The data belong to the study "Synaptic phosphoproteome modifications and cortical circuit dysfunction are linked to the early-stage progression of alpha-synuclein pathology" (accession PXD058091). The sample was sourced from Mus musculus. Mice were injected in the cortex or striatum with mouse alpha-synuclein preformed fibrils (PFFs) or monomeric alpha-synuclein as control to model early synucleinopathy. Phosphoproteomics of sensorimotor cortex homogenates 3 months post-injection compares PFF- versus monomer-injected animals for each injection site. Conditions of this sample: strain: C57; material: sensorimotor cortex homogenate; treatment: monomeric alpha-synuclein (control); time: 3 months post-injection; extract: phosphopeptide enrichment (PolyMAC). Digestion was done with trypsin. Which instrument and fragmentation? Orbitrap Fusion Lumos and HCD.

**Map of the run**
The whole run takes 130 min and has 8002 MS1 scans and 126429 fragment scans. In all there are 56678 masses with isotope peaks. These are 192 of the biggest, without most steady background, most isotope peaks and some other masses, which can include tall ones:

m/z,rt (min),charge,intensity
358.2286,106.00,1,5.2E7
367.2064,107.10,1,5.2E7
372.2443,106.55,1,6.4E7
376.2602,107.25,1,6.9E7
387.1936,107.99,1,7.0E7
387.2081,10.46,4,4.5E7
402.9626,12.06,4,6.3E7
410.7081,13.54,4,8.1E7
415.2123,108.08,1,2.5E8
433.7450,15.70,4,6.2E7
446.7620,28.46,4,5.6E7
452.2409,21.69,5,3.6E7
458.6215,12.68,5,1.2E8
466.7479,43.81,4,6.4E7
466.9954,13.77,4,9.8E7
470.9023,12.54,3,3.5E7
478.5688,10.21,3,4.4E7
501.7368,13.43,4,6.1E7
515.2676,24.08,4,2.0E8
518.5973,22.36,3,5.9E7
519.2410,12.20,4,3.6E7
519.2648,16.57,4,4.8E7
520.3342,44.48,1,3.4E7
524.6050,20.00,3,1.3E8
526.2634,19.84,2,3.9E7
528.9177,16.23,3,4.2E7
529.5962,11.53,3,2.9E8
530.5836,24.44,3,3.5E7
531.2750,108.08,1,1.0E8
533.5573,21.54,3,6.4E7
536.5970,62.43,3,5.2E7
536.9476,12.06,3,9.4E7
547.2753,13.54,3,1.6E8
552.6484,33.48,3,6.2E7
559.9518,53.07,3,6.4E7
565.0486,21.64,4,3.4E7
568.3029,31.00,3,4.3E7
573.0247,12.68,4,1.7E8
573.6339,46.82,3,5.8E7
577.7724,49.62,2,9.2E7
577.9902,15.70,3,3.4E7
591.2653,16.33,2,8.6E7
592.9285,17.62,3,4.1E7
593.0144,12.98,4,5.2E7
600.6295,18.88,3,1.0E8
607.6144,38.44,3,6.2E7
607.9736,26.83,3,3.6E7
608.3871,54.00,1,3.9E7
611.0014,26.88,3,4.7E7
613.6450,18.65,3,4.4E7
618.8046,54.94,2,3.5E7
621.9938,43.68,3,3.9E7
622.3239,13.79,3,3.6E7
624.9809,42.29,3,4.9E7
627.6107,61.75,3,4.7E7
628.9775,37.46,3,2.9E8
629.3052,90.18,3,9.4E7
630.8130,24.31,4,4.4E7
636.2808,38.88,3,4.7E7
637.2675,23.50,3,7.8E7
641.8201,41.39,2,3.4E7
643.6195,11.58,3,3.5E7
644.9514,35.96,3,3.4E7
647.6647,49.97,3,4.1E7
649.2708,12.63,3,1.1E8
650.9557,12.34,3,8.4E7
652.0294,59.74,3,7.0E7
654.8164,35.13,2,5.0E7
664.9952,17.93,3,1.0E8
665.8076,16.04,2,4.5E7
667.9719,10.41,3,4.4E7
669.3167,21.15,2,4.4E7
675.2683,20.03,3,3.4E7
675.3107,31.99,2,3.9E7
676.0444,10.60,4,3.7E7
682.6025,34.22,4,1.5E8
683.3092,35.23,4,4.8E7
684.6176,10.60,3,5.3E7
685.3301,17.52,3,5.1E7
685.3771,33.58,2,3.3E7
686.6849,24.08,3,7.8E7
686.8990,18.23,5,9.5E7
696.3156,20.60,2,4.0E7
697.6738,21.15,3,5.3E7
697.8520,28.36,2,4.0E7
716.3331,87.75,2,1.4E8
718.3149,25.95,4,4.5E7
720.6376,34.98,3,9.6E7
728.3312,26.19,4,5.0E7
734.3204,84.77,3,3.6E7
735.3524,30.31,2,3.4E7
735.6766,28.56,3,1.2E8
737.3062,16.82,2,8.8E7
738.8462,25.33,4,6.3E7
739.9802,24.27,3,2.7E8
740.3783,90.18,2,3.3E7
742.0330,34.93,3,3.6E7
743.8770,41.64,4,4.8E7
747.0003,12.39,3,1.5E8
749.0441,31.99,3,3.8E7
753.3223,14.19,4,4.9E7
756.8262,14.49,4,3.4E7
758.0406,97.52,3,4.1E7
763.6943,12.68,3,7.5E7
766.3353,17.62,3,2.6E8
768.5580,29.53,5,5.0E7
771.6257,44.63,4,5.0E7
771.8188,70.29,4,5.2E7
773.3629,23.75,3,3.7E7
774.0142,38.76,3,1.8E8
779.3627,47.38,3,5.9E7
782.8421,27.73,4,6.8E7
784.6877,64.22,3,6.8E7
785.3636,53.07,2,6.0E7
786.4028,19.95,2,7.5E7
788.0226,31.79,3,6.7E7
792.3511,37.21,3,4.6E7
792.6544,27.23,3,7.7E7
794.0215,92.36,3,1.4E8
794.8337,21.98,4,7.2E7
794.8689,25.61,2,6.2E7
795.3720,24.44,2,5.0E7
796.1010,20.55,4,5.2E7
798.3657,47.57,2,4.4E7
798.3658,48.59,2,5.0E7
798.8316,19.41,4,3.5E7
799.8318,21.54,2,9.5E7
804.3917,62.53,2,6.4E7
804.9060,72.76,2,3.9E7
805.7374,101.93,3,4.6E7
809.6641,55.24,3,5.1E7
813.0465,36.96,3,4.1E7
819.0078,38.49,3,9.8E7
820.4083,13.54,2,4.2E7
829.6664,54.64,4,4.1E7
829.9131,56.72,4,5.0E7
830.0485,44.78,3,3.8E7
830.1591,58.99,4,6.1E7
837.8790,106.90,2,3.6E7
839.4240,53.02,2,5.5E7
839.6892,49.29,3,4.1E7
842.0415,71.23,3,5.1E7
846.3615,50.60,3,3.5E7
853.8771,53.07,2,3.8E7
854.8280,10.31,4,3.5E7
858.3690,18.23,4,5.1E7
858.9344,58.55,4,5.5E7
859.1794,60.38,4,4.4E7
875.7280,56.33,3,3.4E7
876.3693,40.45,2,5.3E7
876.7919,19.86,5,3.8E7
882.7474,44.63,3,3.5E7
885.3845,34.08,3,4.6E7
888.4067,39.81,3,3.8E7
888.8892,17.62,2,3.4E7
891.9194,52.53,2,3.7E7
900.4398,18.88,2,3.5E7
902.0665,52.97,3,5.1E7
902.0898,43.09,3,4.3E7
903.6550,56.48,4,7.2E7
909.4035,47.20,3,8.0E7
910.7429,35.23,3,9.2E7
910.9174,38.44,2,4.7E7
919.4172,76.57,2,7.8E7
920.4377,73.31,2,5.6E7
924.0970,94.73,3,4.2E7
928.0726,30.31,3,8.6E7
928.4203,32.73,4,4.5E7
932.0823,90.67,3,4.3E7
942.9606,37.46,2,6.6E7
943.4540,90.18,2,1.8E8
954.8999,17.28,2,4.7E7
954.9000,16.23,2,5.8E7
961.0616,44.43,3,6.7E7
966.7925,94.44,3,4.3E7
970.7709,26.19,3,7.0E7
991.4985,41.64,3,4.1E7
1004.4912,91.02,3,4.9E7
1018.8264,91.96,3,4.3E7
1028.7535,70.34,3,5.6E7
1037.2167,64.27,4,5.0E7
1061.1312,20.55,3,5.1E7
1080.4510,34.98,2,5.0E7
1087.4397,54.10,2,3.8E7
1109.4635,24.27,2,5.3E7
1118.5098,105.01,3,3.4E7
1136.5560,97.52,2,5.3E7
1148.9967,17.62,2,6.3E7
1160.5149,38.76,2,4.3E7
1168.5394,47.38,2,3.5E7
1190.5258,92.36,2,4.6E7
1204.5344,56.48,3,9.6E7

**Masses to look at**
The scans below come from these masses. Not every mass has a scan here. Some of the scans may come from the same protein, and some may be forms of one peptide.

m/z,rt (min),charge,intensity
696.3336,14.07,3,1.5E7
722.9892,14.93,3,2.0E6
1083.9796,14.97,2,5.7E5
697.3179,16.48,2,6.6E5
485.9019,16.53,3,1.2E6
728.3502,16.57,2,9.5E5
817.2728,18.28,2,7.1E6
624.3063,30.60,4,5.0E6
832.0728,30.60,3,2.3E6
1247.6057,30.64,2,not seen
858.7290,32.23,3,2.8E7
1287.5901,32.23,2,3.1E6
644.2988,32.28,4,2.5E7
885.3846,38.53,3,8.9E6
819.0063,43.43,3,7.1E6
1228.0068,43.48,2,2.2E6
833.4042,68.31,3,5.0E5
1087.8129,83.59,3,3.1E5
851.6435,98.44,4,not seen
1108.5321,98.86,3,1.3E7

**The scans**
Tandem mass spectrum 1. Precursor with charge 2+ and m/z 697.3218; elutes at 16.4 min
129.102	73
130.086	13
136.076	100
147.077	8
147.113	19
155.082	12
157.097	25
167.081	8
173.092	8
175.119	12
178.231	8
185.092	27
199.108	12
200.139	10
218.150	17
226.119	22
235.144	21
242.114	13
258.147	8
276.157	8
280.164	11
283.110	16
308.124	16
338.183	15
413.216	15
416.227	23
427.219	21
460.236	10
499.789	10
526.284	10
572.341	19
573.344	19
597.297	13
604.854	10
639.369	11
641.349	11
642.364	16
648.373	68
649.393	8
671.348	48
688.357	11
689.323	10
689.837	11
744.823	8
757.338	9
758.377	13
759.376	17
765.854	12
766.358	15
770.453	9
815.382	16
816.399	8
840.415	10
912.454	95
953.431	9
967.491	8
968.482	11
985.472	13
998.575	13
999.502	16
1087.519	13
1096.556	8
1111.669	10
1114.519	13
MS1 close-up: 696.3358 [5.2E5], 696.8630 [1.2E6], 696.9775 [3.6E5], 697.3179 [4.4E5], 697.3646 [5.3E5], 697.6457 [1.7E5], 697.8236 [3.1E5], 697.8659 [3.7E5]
Plausible peptides:
1. SGYSSPGSPGTPGSR (secure, 99%)
From: Microtubule-associated protein tau (Mapt, P10637)
Marked peaks: 136.076 imm. Y | 175.119 y1 | 242.114 int. SPG | 308.124 b3 | 416.227 y4 | 671.348 y7 | 758.377 y8 | 912.454 y10

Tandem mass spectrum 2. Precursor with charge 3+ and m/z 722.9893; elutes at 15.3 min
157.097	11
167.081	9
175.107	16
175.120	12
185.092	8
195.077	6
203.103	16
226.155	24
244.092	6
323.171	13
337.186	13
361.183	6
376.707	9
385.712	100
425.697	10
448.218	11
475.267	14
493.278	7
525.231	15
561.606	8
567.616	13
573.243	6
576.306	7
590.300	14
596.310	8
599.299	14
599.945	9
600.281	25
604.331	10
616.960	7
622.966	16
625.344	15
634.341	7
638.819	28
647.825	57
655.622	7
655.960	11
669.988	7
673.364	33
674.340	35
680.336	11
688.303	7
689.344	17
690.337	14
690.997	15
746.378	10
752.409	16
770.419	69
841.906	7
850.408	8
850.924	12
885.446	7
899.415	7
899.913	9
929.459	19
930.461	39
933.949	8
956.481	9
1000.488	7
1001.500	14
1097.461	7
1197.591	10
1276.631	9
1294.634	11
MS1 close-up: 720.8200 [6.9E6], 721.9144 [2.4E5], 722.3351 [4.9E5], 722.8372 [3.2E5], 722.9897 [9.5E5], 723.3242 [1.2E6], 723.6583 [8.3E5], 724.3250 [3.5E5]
Plausible peptides:
1. TTPS(+79.97)PKT(+79.97)PPGSGEPPKSGER (probable, 85%)
2. TT(+79.97)PSPKT(+79.97)PPGSGEPPKSGER (outside chance, 10%)
Localization is not certain.
From: Microtubule-associated protein tau (Mapt, P10637)
Marked peaks for the first candidate: 175.107 a2 | 175.120 y1 | 185.092 b2-H2O | 203.103 b2 | 226.155 int. PK | 337.186 y6++ | 361.183 y3 | 376.707 y7-H2O++ | 385.712 y7++ | 448.218 y4 | 525.231 int. PPGSGE | 576.306 y5 | 596.310 int. PPKSGE | 599.299 y12++ | 638.819 y13-H2O++ | 647.825 y13++ | 655.622 y18+++ | 655.960 y18+++ isotope | 673.364 y6 | 689.344 y14-H3PO4++ | 690.337 parent-H3PO4+++ | 752.409 y7-H2O | 770.419 y7 | 841.906 y16-H2O++ | 933.949 y18-H3PO4++ | 956.481 y9 | 1197.591 y12 | 1276.631 y13-H2O | 1294.634 y13

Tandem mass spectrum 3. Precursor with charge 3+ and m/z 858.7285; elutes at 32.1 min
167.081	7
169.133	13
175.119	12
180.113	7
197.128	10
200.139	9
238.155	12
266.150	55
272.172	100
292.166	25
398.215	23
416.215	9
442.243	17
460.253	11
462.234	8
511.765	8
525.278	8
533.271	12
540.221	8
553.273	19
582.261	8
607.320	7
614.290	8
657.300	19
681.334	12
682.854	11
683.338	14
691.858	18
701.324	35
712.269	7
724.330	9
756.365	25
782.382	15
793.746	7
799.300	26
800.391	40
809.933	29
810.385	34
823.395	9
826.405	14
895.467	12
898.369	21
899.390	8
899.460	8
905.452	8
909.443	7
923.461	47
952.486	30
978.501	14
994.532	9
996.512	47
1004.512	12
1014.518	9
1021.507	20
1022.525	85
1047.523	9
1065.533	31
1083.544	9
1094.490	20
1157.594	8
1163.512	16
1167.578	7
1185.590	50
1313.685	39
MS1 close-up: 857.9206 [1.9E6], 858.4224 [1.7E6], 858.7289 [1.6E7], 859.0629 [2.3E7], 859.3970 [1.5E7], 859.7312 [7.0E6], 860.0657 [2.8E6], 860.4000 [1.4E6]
Plausible peptides:
1. AKTDHGAEIVYKS(+79.97)PVVSGDTS(+79.97)PR (probable, 95%)
2. AKTDHGAEIVYKS(+79.97)PVVSGDT(+79.97)SPR (outside chance, 5%)
Localization is not certain.
From: Microtubule-associated protein tau (Mapt, P10637)
Marked peaks for the first candidate: 169.133 int. PV-CO | 175.119 y1 | 197.128 int. PV | 200.139 b2 | 272.172 y2 | 292.166 int. YK | 416.215 b4 | 442.243 y4-H3PO4 | 462.234 b9++ | 511.765 b10++ | 525.278 a5 | 540.221 y4 | 553.273 b5 | 582.261 y11-H3PO4++ | 614.290 y6-H3PO4 | 681.334 b7 | 691.858 b13-H3PO4++ | 701.324 y7-H3PO4 | 712.269 y6 | 799.300 y7 | 800.391 y8-H3PO4 | 895.467 a9 | 898.369 y8 | 899.460 y9-H3PO4 | 905.452 b9-H2O | 923.461 b9 | 994.532 a10 | 996.512 y10-H3PO4 | 1004.512 b10-H2O | 1022.525 b10 | 1094.490 y10 | 1157.594 a11 | 1163.512 y11-H3PO4 | 1167.578 b11-H2O | 1185.590 b11 | 1313.685 b12

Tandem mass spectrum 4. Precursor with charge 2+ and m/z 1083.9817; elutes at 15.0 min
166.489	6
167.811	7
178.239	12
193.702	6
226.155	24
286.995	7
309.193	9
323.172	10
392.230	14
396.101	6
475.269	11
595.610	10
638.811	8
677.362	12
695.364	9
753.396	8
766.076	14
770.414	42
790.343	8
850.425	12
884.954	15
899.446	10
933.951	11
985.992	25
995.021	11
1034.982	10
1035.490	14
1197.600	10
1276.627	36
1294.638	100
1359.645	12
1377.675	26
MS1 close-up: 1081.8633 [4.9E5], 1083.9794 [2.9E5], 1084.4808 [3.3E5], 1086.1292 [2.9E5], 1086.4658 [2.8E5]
Plausible peptides:
1. TTPS(+79.97)PKT(+79.97)PPGSGEPPKSGER (outside chance, 30%)
2. TTPS(+79.97)PKTPPGS(+79.97)GEPPKSGER (outside chance, 25%)
3. TT(+79.97)PSPKT(+79.97)PPGSGEPPKSGER (outside chance, 10%)
4. TT(+79.97)PSPKTPPGS(+79.97)GEPPKSGER (outside chance, 10%)
5. something else (outside chance, 25%)
Localization is not certain.
From: Microtubule-associated protein tau (Mapt, P10637), if the peptide is right
Marked peaks for the first candidate: 226.155 int. PK | 638.811 y13-H2O++ | 753.396 y7-NH3 | 770.414 y7 | 899.446 y8 | 933.951 y18-H3PO4++ | 1034.982 parent-H3PO4++ | 1035.490 parent-H3PO4++ isotope | 1197.600 y12 | 1276.627 y13-H2O | 1294.638 y13 | 1377.675 y14-H3PO4

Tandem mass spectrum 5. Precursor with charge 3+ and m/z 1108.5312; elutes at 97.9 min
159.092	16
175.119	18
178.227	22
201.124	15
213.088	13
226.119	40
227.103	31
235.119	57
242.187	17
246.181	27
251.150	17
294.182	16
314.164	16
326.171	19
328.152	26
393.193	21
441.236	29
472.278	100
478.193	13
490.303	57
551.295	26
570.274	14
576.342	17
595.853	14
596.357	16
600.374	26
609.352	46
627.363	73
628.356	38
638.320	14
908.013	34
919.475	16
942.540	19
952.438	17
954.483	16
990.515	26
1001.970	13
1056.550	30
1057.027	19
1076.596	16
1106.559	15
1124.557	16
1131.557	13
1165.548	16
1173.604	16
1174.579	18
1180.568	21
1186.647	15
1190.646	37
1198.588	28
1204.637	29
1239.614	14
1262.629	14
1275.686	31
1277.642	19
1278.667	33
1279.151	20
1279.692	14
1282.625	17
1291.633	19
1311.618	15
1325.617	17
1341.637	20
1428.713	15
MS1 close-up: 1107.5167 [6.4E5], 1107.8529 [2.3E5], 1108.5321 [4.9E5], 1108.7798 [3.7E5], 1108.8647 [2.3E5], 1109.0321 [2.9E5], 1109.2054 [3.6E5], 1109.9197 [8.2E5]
Plausible peptides:
1. HLSNVSSTGSIDMVDS(+79.97)PQLATLADEVSASLAK (uncertain, 40%)
2. HLSNVSS(+79.97)TGSIDMVDSPQLATLADEVSASLAK (outside chance, 20%)
3. HLSNVSSTGS(+79.97)IDMVDSPQLATLADEVSASLAK (outside chance, 10%)
4. HLSNVSST(+79.97)GSIDMVDSPQLATLADEVSASLAK (outside chance, 10%)
5. something else (outside chance, 20%)
Localization is not certain.
From: Microtubule-associated protein tau (Mapt, P10637), if the peptide is right
Marked peaks for the first candidate: 201.124 y2-NH3 | 251.150 b2 | 472.278 y5-NH3 | 551.295 b5 | 576.342 y6 | 638.320 b6 | 919.475 y9 | 952.438 b10-H2O | 990.515 y10 | 1180.568 b12-H2O | 1186.647 y12-H2O | 1198.588 b12 | 1204.637 y12 | 1275.686 y13 | 1311.618 b13-H2O | 1325.617 b26-H3PO4++

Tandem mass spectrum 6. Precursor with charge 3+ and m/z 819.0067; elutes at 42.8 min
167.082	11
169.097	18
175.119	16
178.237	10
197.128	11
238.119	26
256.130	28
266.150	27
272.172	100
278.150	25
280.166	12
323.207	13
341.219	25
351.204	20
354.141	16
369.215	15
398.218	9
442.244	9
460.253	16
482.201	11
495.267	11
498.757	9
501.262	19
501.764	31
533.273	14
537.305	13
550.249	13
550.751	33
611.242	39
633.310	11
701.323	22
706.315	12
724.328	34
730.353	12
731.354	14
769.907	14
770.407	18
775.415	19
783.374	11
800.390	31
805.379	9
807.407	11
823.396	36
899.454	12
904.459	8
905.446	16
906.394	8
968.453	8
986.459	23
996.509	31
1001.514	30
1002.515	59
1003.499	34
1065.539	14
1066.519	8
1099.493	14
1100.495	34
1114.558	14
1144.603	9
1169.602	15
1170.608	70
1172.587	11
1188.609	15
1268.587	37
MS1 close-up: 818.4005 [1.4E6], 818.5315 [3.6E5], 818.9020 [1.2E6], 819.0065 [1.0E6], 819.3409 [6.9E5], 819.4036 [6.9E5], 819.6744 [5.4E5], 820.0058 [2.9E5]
Plausible peptides: none found

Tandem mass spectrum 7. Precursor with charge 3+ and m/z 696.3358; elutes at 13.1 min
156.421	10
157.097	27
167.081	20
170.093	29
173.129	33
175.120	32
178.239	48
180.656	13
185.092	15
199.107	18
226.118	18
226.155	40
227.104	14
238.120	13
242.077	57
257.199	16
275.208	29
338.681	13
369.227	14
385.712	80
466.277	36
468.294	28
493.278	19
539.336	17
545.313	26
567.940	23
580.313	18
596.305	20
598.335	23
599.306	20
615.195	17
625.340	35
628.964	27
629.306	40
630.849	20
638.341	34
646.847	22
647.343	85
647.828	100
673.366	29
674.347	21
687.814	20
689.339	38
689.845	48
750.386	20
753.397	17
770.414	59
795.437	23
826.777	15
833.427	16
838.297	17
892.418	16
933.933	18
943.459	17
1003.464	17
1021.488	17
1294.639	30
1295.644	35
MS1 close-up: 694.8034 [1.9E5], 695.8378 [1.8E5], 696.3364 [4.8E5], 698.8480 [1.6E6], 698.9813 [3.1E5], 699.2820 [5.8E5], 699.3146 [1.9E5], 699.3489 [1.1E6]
Compared with scan 2, this peptide measures about 79.96 Da lighter. The peaks in common include that scan's y1, y6, y7, y7++, y12++, y13 and y13++.
Plausible peptides:
1. TTPSPKT(+79.97)PPGSGEPPKSGER (uncertain, 55%)
2. TT(+79.97)PSPKTPPGSGEPPKSGER (outside chance, 25%)
3. something else (outside chance, 20%)
Localization is not certain.
From: Microtubule-associated protein tau (Mapt, P10637), if the peptide is right
Marked peaks for the first candidate: 175.120 y1 | 185.092 b2-H2O | 385.712 y7++ | 596.305 int. PPKSGE | 599.306 y12++ | 647.828 y13++ | 673.366 y6 | 689.339 y14-H3PO4++ | 689.845 y14-H3PO4++ isotope | 753.397 y7-NH3 | 770.414 y7 | 892.418 b18++ | 933.933 y18-H2O++ | 1294.639 y13 | 1295.644 y13 isotope

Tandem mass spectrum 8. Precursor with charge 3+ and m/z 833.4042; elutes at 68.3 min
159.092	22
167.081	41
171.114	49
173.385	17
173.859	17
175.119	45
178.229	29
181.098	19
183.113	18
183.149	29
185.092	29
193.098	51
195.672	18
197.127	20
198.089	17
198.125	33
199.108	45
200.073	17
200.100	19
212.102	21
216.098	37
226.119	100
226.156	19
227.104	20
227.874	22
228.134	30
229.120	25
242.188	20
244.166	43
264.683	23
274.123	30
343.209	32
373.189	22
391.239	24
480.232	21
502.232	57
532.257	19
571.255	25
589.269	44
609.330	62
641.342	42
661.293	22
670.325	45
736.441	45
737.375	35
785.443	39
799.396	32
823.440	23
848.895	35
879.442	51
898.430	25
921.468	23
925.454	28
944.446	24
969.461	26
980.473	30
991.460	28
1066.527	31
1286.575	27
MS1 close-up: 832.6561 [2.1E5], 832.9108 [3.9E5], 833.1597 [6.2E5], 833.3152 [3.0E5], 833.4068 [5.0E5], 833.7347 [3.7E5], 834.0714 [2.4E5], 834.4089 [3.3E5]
Plausible peptides: no peptide assigned

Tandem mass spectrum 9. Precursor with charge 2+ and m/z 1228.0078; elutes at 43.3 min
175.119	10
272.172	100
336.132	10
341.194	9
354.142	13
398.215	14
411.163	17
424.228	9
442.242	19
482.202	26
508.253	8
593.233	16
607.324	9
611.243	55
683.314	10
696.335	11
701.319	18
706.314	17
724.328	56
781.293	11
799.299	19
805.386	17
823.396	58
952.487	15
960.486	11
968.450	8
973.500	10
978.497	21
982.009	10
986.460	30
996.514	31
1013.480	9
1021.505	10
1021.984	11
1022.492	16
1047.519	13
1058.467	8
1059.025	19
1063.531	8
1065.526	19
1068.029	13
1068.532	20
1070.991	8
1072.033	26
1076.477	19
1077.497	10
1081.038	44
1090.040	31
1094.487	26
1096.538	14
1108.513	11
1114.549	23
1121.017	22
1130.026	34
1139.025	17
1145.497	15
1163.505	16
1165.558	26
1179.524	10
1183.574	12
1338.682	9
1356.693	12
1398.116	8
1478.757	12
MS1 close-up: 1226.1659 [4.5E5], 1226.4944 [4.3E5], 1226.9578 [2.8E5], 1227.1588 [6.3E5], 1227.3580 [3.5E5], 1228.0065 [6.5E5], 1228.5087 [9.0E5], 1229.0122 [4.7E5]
Plausible peptides:
1. TDHGAEIVYKS(+79.97)PVVS(+79.97)GDTS(+79.97)PR (uncertain, 40%)
2. something else (uncertain, 60%)
From: Microtubule-associated protein tau (Mapt, P10637), if the peptide is right
Marked peaks: 175.119 y1 | 272.172 y2 | 336.132 b3-H2O | 341.194 y3-H3PO4 | 354.142 b3 | 411.163 b4 | 442.242 y4-H3PO4 | 482.202 b5 | 593.233 b6-H2O | 611.243 b6 | 696.335 a7 | 706.314 b7-H2O | 724.328 b7 | 781.293 y7-H3PO4 | 805.386 b8-H2O | 823.396 b8 | 968.450 b9-H2O | 986.460 b9 | 1076.477 y10-H3PO4 | 1096.538 b10-H2O | 1114.549 b10 | 1183.574 b11-H3PO4 | 1478.757 b14-H3PO4

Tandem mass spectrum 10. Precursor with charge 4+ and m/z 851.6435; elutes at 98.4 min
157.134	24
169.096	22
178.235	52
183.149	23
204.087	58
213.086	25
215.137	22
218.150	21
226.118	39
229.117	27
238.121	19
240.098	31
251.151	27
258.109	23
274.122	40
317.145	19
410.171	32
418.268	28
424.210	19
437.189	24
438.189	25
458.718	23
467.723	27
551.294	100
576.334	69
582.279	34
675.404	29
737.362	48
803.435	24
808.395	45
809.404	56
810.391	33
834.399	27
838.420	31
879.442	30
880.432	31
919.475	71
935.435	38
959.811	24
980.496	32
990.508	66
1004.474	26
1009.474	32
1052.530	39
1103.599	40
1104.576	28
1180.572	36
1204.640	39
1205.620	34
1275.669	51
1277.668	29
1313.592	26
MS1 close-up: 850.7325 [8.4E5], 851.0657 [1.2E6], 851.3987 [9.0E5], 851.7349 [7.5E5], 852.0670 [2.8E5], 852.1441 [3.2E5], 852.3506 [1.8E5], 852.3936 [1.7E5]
Plausible peptides:
1. HLSNVSSTGS(+79.97)IDMVDS(+79.97)PQLATLADEVSASLAK (outside chance, 30%)
2. HLSNVSS(+79.97)TGSIDMVDS(+79.97)PQLATLADEVSASLAK (outside chance, 20%)
3. HLSNVS(+79.97)STGSIDMVDS(+79.97)PQLATLADEVSASLAK (outside chance, 20%)
4. HLSNVSST(+79.97)GSIDMVDS(+79.97)PQLATLADEVSASLAK (outside chance, 10%)
5. something else (outside chance, 20%)
Localization is not certain.
From: Microtubule-associated protein tau (Mapt, P10637), if the peptide is right
Marked peaks for the first candidate: 218.150 y2 | 251.151 b2 | 418.268 y4 | 551.294 b5 | 576.334 y6 | 675.404 y7 | 808.395 b8-H2O | 919.475 y9 | 990.508 y10 | 1103.599 y11 | 1180.572 b12-H3PO4 | 1204.640 y12 | 1275.669 y13

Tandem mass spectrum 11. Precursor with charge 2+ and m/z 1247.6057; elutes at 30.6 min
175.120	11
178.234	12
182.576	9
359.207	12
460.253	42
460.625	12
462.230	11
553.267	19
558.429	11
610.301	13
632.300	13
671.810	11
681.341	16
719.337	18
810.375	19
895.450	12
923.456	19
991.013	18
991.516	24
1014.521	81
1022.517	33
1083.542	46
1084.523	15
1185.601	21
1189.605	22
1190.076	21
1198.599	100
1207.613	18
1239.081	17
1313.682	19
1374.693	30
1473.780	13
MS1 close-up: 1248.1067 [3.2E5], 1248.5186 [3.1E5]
Against scan 3, this peptide measures about 79.97 Da lighter. Shared peaks include that scan's b5, b7, b9, b10, b11, b12 and y1. Shifted by that mass: that scan's y4 to 460.253, y6 to 632.300, y7 to 719.337, y10 to 1014.521.
Plausible peptides:
1. AKTDHGAEIVYKS(+79.97)PVVSGDTSPR (secure, 99%)
From: Microtubule-associated protein tau (Mapt, P10637)
Marked peaks: 175.120 y1 | 359.207 y3 | 460.253 y4 | 553.267 b5 | 610.301 b6 | 632.300 y6 | 681.341 b7 | 719.337 y7 | 810.375 b8 | 923.456 b9 | 991.013 y19-H3PO4++ | 991.516 y19-H3PO4++ isotope | 1014.521 y10 | 1022.517 b10 | 1083.542 y11-H3PO4 | 1185.601 b11 | 1198.599 parent-H3PO4++ | 1239.081 parent-NH3++ | 1313.682 b12 | 1374.693 y13-H3PO4 | 1473.780 y14-H3PO4

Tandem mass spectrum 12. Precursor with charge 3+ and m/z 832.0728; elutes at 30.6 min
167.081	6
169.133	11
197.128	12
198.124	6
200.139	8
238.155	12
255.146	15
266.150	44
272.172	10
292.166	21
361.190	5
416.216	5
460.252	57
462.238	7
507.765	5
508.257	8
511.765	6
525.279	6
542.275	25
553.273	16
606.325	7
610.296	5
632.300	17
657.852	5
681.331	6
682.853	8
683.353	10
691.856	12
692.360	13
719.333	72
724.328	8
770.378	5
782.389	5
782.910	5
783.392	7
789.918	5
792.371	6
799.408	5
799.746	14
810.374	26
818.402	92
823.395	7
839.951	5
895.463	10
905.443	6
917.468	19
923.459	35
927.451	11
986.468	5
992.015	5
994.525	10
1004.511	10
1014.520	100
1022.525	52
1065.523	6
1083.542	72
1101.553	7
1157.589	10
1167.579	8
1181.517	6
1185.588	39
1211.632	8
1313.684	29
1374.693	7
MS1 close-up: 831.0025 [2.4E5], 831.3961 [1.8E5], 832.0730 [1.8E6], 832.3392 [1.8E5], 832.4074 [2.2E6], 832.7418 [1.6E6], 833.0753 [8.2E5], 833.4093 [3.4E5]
The same neutral mass as scan 11, in a different charge state and at about the same time. Shared peaks include scan 11's b9, b10, b11, b12, y4, y6, y7 and y10.
Plausible peptides:
1. AKTDHGAEIVYKS(+79.97)PVVSGDTSPR (secure, 99%)
From: Microtubule-associated protein tau (Mapt, P10637)
Marked peaks: 169.133 int. PV-CO | 197.128 int. PV | 200.139 b2 | 255.146 y2-NH3 | 272.172 y2 | 292.166 int. YK | 416.216 b4 | 460.252 y4 | 507.765 y10++ | 511.765 b10++ | 525.279 a5 | 542.275 y11-H3PO4++ | 553.273 b5 | 606.325 y12-H3PO4++ | 610.296 b6 | 632.300 y6 | 681.331 b7 | 691.856 b13-H3PO4++ | 692.360 b13-H3PO4++ isotope | 719.333 y7 | 789.918 b15-H3PO4++ | 792.371 b8-H2O | 799.408 parent-H3PO4+++ | 810.374 b8 | 818.402 y8 | 895.463 a9 | 905.443 b9-H2O | 917.468 y9 | 923.459 b9 | 994.525 a10 | 1004.511 b10-H2O | 1014.520 y10 | 1022.525 b10 | 1083.542 y11-H3PO4 | 1157.589 a11 | 1167.579 b11-H2O | 1181.517 y11 | 1185.588 b11 | 1211.632 y12-H3PO4 | 1313.684 b12 | 1374.693 y13-H3PO4

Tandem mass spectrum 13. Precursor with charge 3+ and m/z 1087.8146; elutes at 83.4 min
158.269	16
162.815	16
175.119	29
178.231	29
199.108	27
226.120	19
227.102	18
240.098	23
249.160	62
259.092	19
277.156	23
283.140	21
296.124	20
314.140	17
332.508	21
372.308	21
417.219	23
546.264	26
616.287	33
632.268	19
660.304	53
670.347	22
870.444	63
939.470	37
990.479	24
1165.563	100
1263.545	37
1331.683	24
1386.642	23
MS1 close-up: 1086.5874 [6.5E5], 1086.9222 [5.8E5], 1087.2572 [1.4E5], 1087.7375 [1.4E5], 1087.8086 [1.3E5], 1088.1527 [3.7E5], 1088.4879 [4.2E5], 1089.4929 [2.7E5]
Plausible peptides:
1. YIFS(+79.97)PGGLSESPGQLEQQPES(+79.97)PLNENQR (uncertain, 50%)
2. YIFSPGGLSES(+79.97)PGQLEQQPES(+79.97)PLNENQR (outside chance, 30%)
3. YIFSPGGLS(+79.97)ESPGQLEQQPES(+79.97)PLNENQR (outside chance, 10%)
Localization is not certain.
From: Tyrosine-protein kinase receptor TYRO3 (Tyro3, P55144)
Marked peaks for the first candidate: 175.119 y1 | 199.108 int. PE-CO | 226.120 int. QP | 227.102 int. PE | 249.160 a2 | 277.156 b2 | 283.140 int. PGQ | 417.219 y3 | 546.264 y4 | 632.268 y10++ | 660.304 y5 | 870.444 y7 | 939.470 y8-H3PO4 | 1165.563 y10-H3PO4 | 1263.545 y10

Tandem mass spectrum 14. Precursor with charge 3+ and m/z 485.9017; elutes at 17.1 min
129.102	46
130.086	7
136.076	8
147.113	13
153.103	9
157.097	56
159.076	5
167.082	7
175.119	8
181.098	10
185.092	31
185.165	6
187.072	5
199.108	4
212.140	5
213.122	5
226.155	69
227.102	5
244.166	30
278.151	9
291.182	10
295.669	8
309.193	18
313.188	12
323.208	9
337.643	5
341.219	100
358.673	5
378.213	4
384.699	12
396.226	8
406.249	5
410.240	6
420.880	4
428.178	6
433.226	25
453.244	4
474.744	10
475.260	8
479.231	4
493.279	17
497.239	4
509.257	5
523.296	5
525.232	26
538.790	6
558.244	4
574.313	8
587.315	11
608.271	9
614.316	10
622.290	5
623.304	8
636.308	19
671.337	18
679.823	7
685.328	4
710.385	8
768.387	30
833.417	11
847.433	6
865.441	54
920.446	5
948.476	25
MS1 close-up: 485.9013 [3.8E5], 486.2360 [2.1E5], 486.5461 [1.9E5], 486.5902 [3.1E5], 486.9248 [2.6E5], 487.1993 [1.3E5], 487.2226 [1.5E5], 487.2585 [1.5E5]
Plausible peptides:
1. PSPKT(+79.97)PPGSGEPPK (secure, 99%)
From: Microtubule-associated protein tau (Mapt, P10637)
Marked peaks: 129.102 y1-H2O | 130.086 y1-NH3 | 147.113 y1 | 157.097 a2 | 159.076 int. GE-CO | 167.082 b2-H2O | 185.092 b2 | 187.072 int. GE | 199.108 int. EP-CO | 226.155 y2-H2O | 227.102 int. EP | 244.166 y2 | 295.669 b6-H3PO4++ | 313.188 int. SPK | 323.208 y3-H2O | 341.219 y3 | 384.699 y8++ | 410.240 b4 | 428.178 int. PGSGE | 433.226 y9++ | 453.244 parent-H3PO4+++ | 474.744 y10-H3PO4++ | 493.279 b5-H3PO4 | 509.257 b11-H3PO4++ | 525.232 int. PPGSGE | 538.790 y11-H3PO4++ | 558.244 b11++ | 587.315 y12-H3PO4++ | 614.316 y6 | 636.308 y12++ | 671.337 y7 | 679.823 y13++ | 768.387 y8 | 847.433 y9-H2O | 865.441 y9 | 948.476 y10-H3PO4

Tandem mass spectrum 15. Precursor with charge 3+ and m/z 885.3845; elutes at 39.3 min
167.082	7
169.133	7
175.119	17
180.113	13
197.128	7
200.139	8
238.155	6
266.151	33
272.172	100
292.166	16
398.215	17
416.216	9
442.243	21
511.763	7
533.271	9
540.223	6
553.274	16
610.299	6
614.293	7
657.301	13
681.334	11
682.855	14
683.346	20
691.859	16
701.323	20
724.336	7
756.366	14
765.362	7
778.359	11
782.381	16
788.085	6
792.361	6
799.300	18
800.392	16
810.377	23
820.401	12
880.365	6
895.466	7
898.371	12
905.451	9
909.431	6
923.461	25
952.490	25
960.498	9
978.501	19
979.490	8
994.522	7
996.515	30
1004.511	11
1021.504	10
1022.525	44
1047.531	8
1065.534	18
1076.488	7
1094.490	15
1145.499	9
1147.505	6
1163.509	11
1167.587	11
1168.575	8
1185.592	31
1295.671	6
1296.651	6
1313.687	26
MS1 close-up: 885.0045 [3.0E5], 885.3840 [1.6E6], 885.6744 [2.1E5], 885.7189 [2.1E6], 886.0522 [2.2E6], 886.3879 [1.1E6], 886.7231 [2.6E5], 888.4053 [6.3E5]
Compared with scan 3, this peptide measures about 79.97 Da heavier. Shared peaks include scan 3's b10, b10++, y1, y2, y4, y7, y8 and y10.
Plausible peptides:
1. AKTDHGAEIVY(+79.97)KS(+79.97)PVVSGDTS(+79.97)PR (favoured, 80%)
2. something else (outside chance, 20%)
From: Microtubule-associated protein tau (Mapt, P10637), if the peptide is right
Marked peaks: 169.133 int. PV-CO | 175.119 y1 | 197.128 int. PV | 200.139 b2 | 272.172 y2 | 416.216 b4 | 442.243 y4-H3PO4 | 511.763 b10++ | 540.223 y4 | 553.274 b5 | 610.299 b6 | 614.293 y6-H3PO4 | 681.334 b7 | 701.323 y7-H3PO4 | 782.381 a8 | 792.361 b8-H2O | 799.300 y7 | 800.392 y8-H3PO4 | 810.377 b8 | 880.365 y8-H2O | 895.466 a9 | 898.371 y8 | 905.451 b9-H2O | 923.461 b9 | 996.515 y10-H3PO4 | 1004.511 b10-H2O | 1022.525 b10 | 1076.488 y10-H2O | 1094.490 y10 | 1163.509 y11-H3PO4

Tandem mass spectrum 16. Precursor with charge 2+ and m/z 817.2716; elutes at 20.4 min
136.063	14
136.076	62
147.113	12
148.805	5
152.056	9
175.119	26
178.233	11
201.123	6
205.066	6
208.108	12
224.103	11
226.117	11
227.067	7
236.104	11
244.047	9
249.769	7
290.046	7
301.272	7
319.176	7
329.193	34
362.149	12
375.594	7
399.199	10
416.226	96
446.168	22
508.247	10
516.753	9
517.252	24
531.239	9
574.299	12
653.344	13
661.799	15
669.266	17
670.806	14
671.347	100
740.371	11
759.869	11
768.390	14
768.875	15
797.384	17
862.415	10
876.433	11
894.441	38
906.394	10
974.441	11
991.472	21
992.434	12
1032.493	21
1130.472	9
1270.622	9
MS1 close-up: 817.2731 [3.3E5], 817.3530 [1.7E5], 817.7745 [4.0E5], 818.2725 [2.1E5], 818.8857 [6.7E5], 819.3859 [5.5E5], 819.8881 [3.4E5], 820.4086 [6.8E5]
Relative to scan 1, this peptide measures about 239.90 Da heavier. Shared peaks include scan 1's y1, y4 and y7.
Plausible peptides:
1. SGYS(+79.97)S(+79.97)PGS(+79.97)PGTPGSR (uncertain, 55%)
2. S(+79.97)GYSS(+79.97)PGS(+79.97)PGTPGSR (outside chance, 15%)
3. SGY(+79.97)SS(+79.97)PGS(+79.97)PGTPGSR (outside chance, 10%)
4. S(+79.97)GYS(+79.97)SPGS(+79.97)PGTPGSR (outside chance, 5%)
Localization is not certain.
From: Microtubule-associated protein tau (Mapt, P10637)
Marked peaks for the first candidate: 136.076 imm. Y | 175.119 y1 | 319.176 y3 | 399.199 y4-NH3 | 416.226 y4 | 574.299 y6 | 653.344 y7-H2O | 671.347 y7 | 740.371 y8-H3PO4 | 797.384 y9-H3PO4 | 894.441 y10-H3PO4 | 992.434 y10

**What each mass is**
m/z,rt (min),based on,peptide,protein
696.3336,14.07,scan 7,TTPSPKT(+79.97)PPGSGEPPKSGER (uncertain),"Mapt, if the peptide is right"
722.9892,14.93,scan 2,TTPS(+79.97)PKT(+79.97)PPGSGEPPKSGER (site uncertain),Mapt
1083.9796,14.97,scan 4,TTPS(+79.97)PKT(+79.97)PPGSGEPPKSGER (only a guess),"Mapt, if the peptide is right"
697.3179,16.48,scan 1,SGYSSPGSPGTPGSR,Mapt
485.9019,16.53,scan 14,PSPKT(+79.97)PPGSGEPPK,Mapt
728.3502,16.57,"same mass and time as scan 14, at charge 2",PSPKT(+79.97)PPGSGEPPK,Mapt
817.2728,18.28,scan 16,SGYS(+79.97)S(+79.97)PGS(+79.97)PGTPGSR (site uncertain),Mapt
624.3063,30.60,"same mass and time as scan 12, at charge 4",AKTDHGAEIVYKS(+79.97)PVVSGDTSPR,Mapt
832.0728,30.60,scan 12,AKTDHGAEIVYKS(+79.97)PVVSGDTSPR,Mapt
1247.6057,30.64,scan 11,AKTDHGAEIVYKS(+79.97)PVVSGDTSPR,Mapt
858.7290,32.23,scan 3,AKTDHGAEIVYKS(+79.97)PVVSGDTS(+79.97)PR (site uncertain),Mapt
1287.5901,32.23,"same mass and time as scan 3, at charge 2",AKTDHGAEIVYKS(+79.97)PVVSGDTS(+79.97)PR (site uncertain),Mapt
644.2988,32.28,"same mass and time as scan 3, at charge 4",AKTDHGAEIVYKS(+79.97)PVVSGDTS(+79.97)PR (site uncertain),Mapt
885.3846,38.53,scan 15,AKTDHGAEIVY(+79.97)KS(+79.97)PVVSGDTS(+79.97)PR (uncertain),"Mapt, if the peptide is right"
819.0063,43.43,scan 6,not assigned,-
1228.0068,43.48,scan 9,TDHGAEIVYKS(+79.97)PVVS(+79.97)GDTS(+79.97)PR (only a guess),"Mapt, if the peptide is right"
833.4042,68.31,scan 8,not assigned,-
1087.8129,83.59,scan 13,YIFS(+79.97)PGGLSESPGQLEQQPES(+79.97)PLNENQR (site uncertain),Tyro3
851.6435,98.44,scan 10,HLSNVSSTGS(+79.97)IDMVDS(+79.97)PQLATLADEVSASLAK (only a guess),"Mapt, if the peptide is right"
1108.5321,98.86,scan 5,HLSNVSSTGSIDMVDS(+79.97)PQLATLADEVSASLAK (only a guess),"Mapt, if the peptide is right"

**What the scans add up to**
- Scans 1, 2, 3, 11, 12, 14 and 16: 4 peptides of Microtubule-associated protein tau (Mapt, P10637). These scans cover residues 467-501 and 676-698 of its 733 residues. Scans 4, 5, 7, 9, 10 and 15 may belong here too.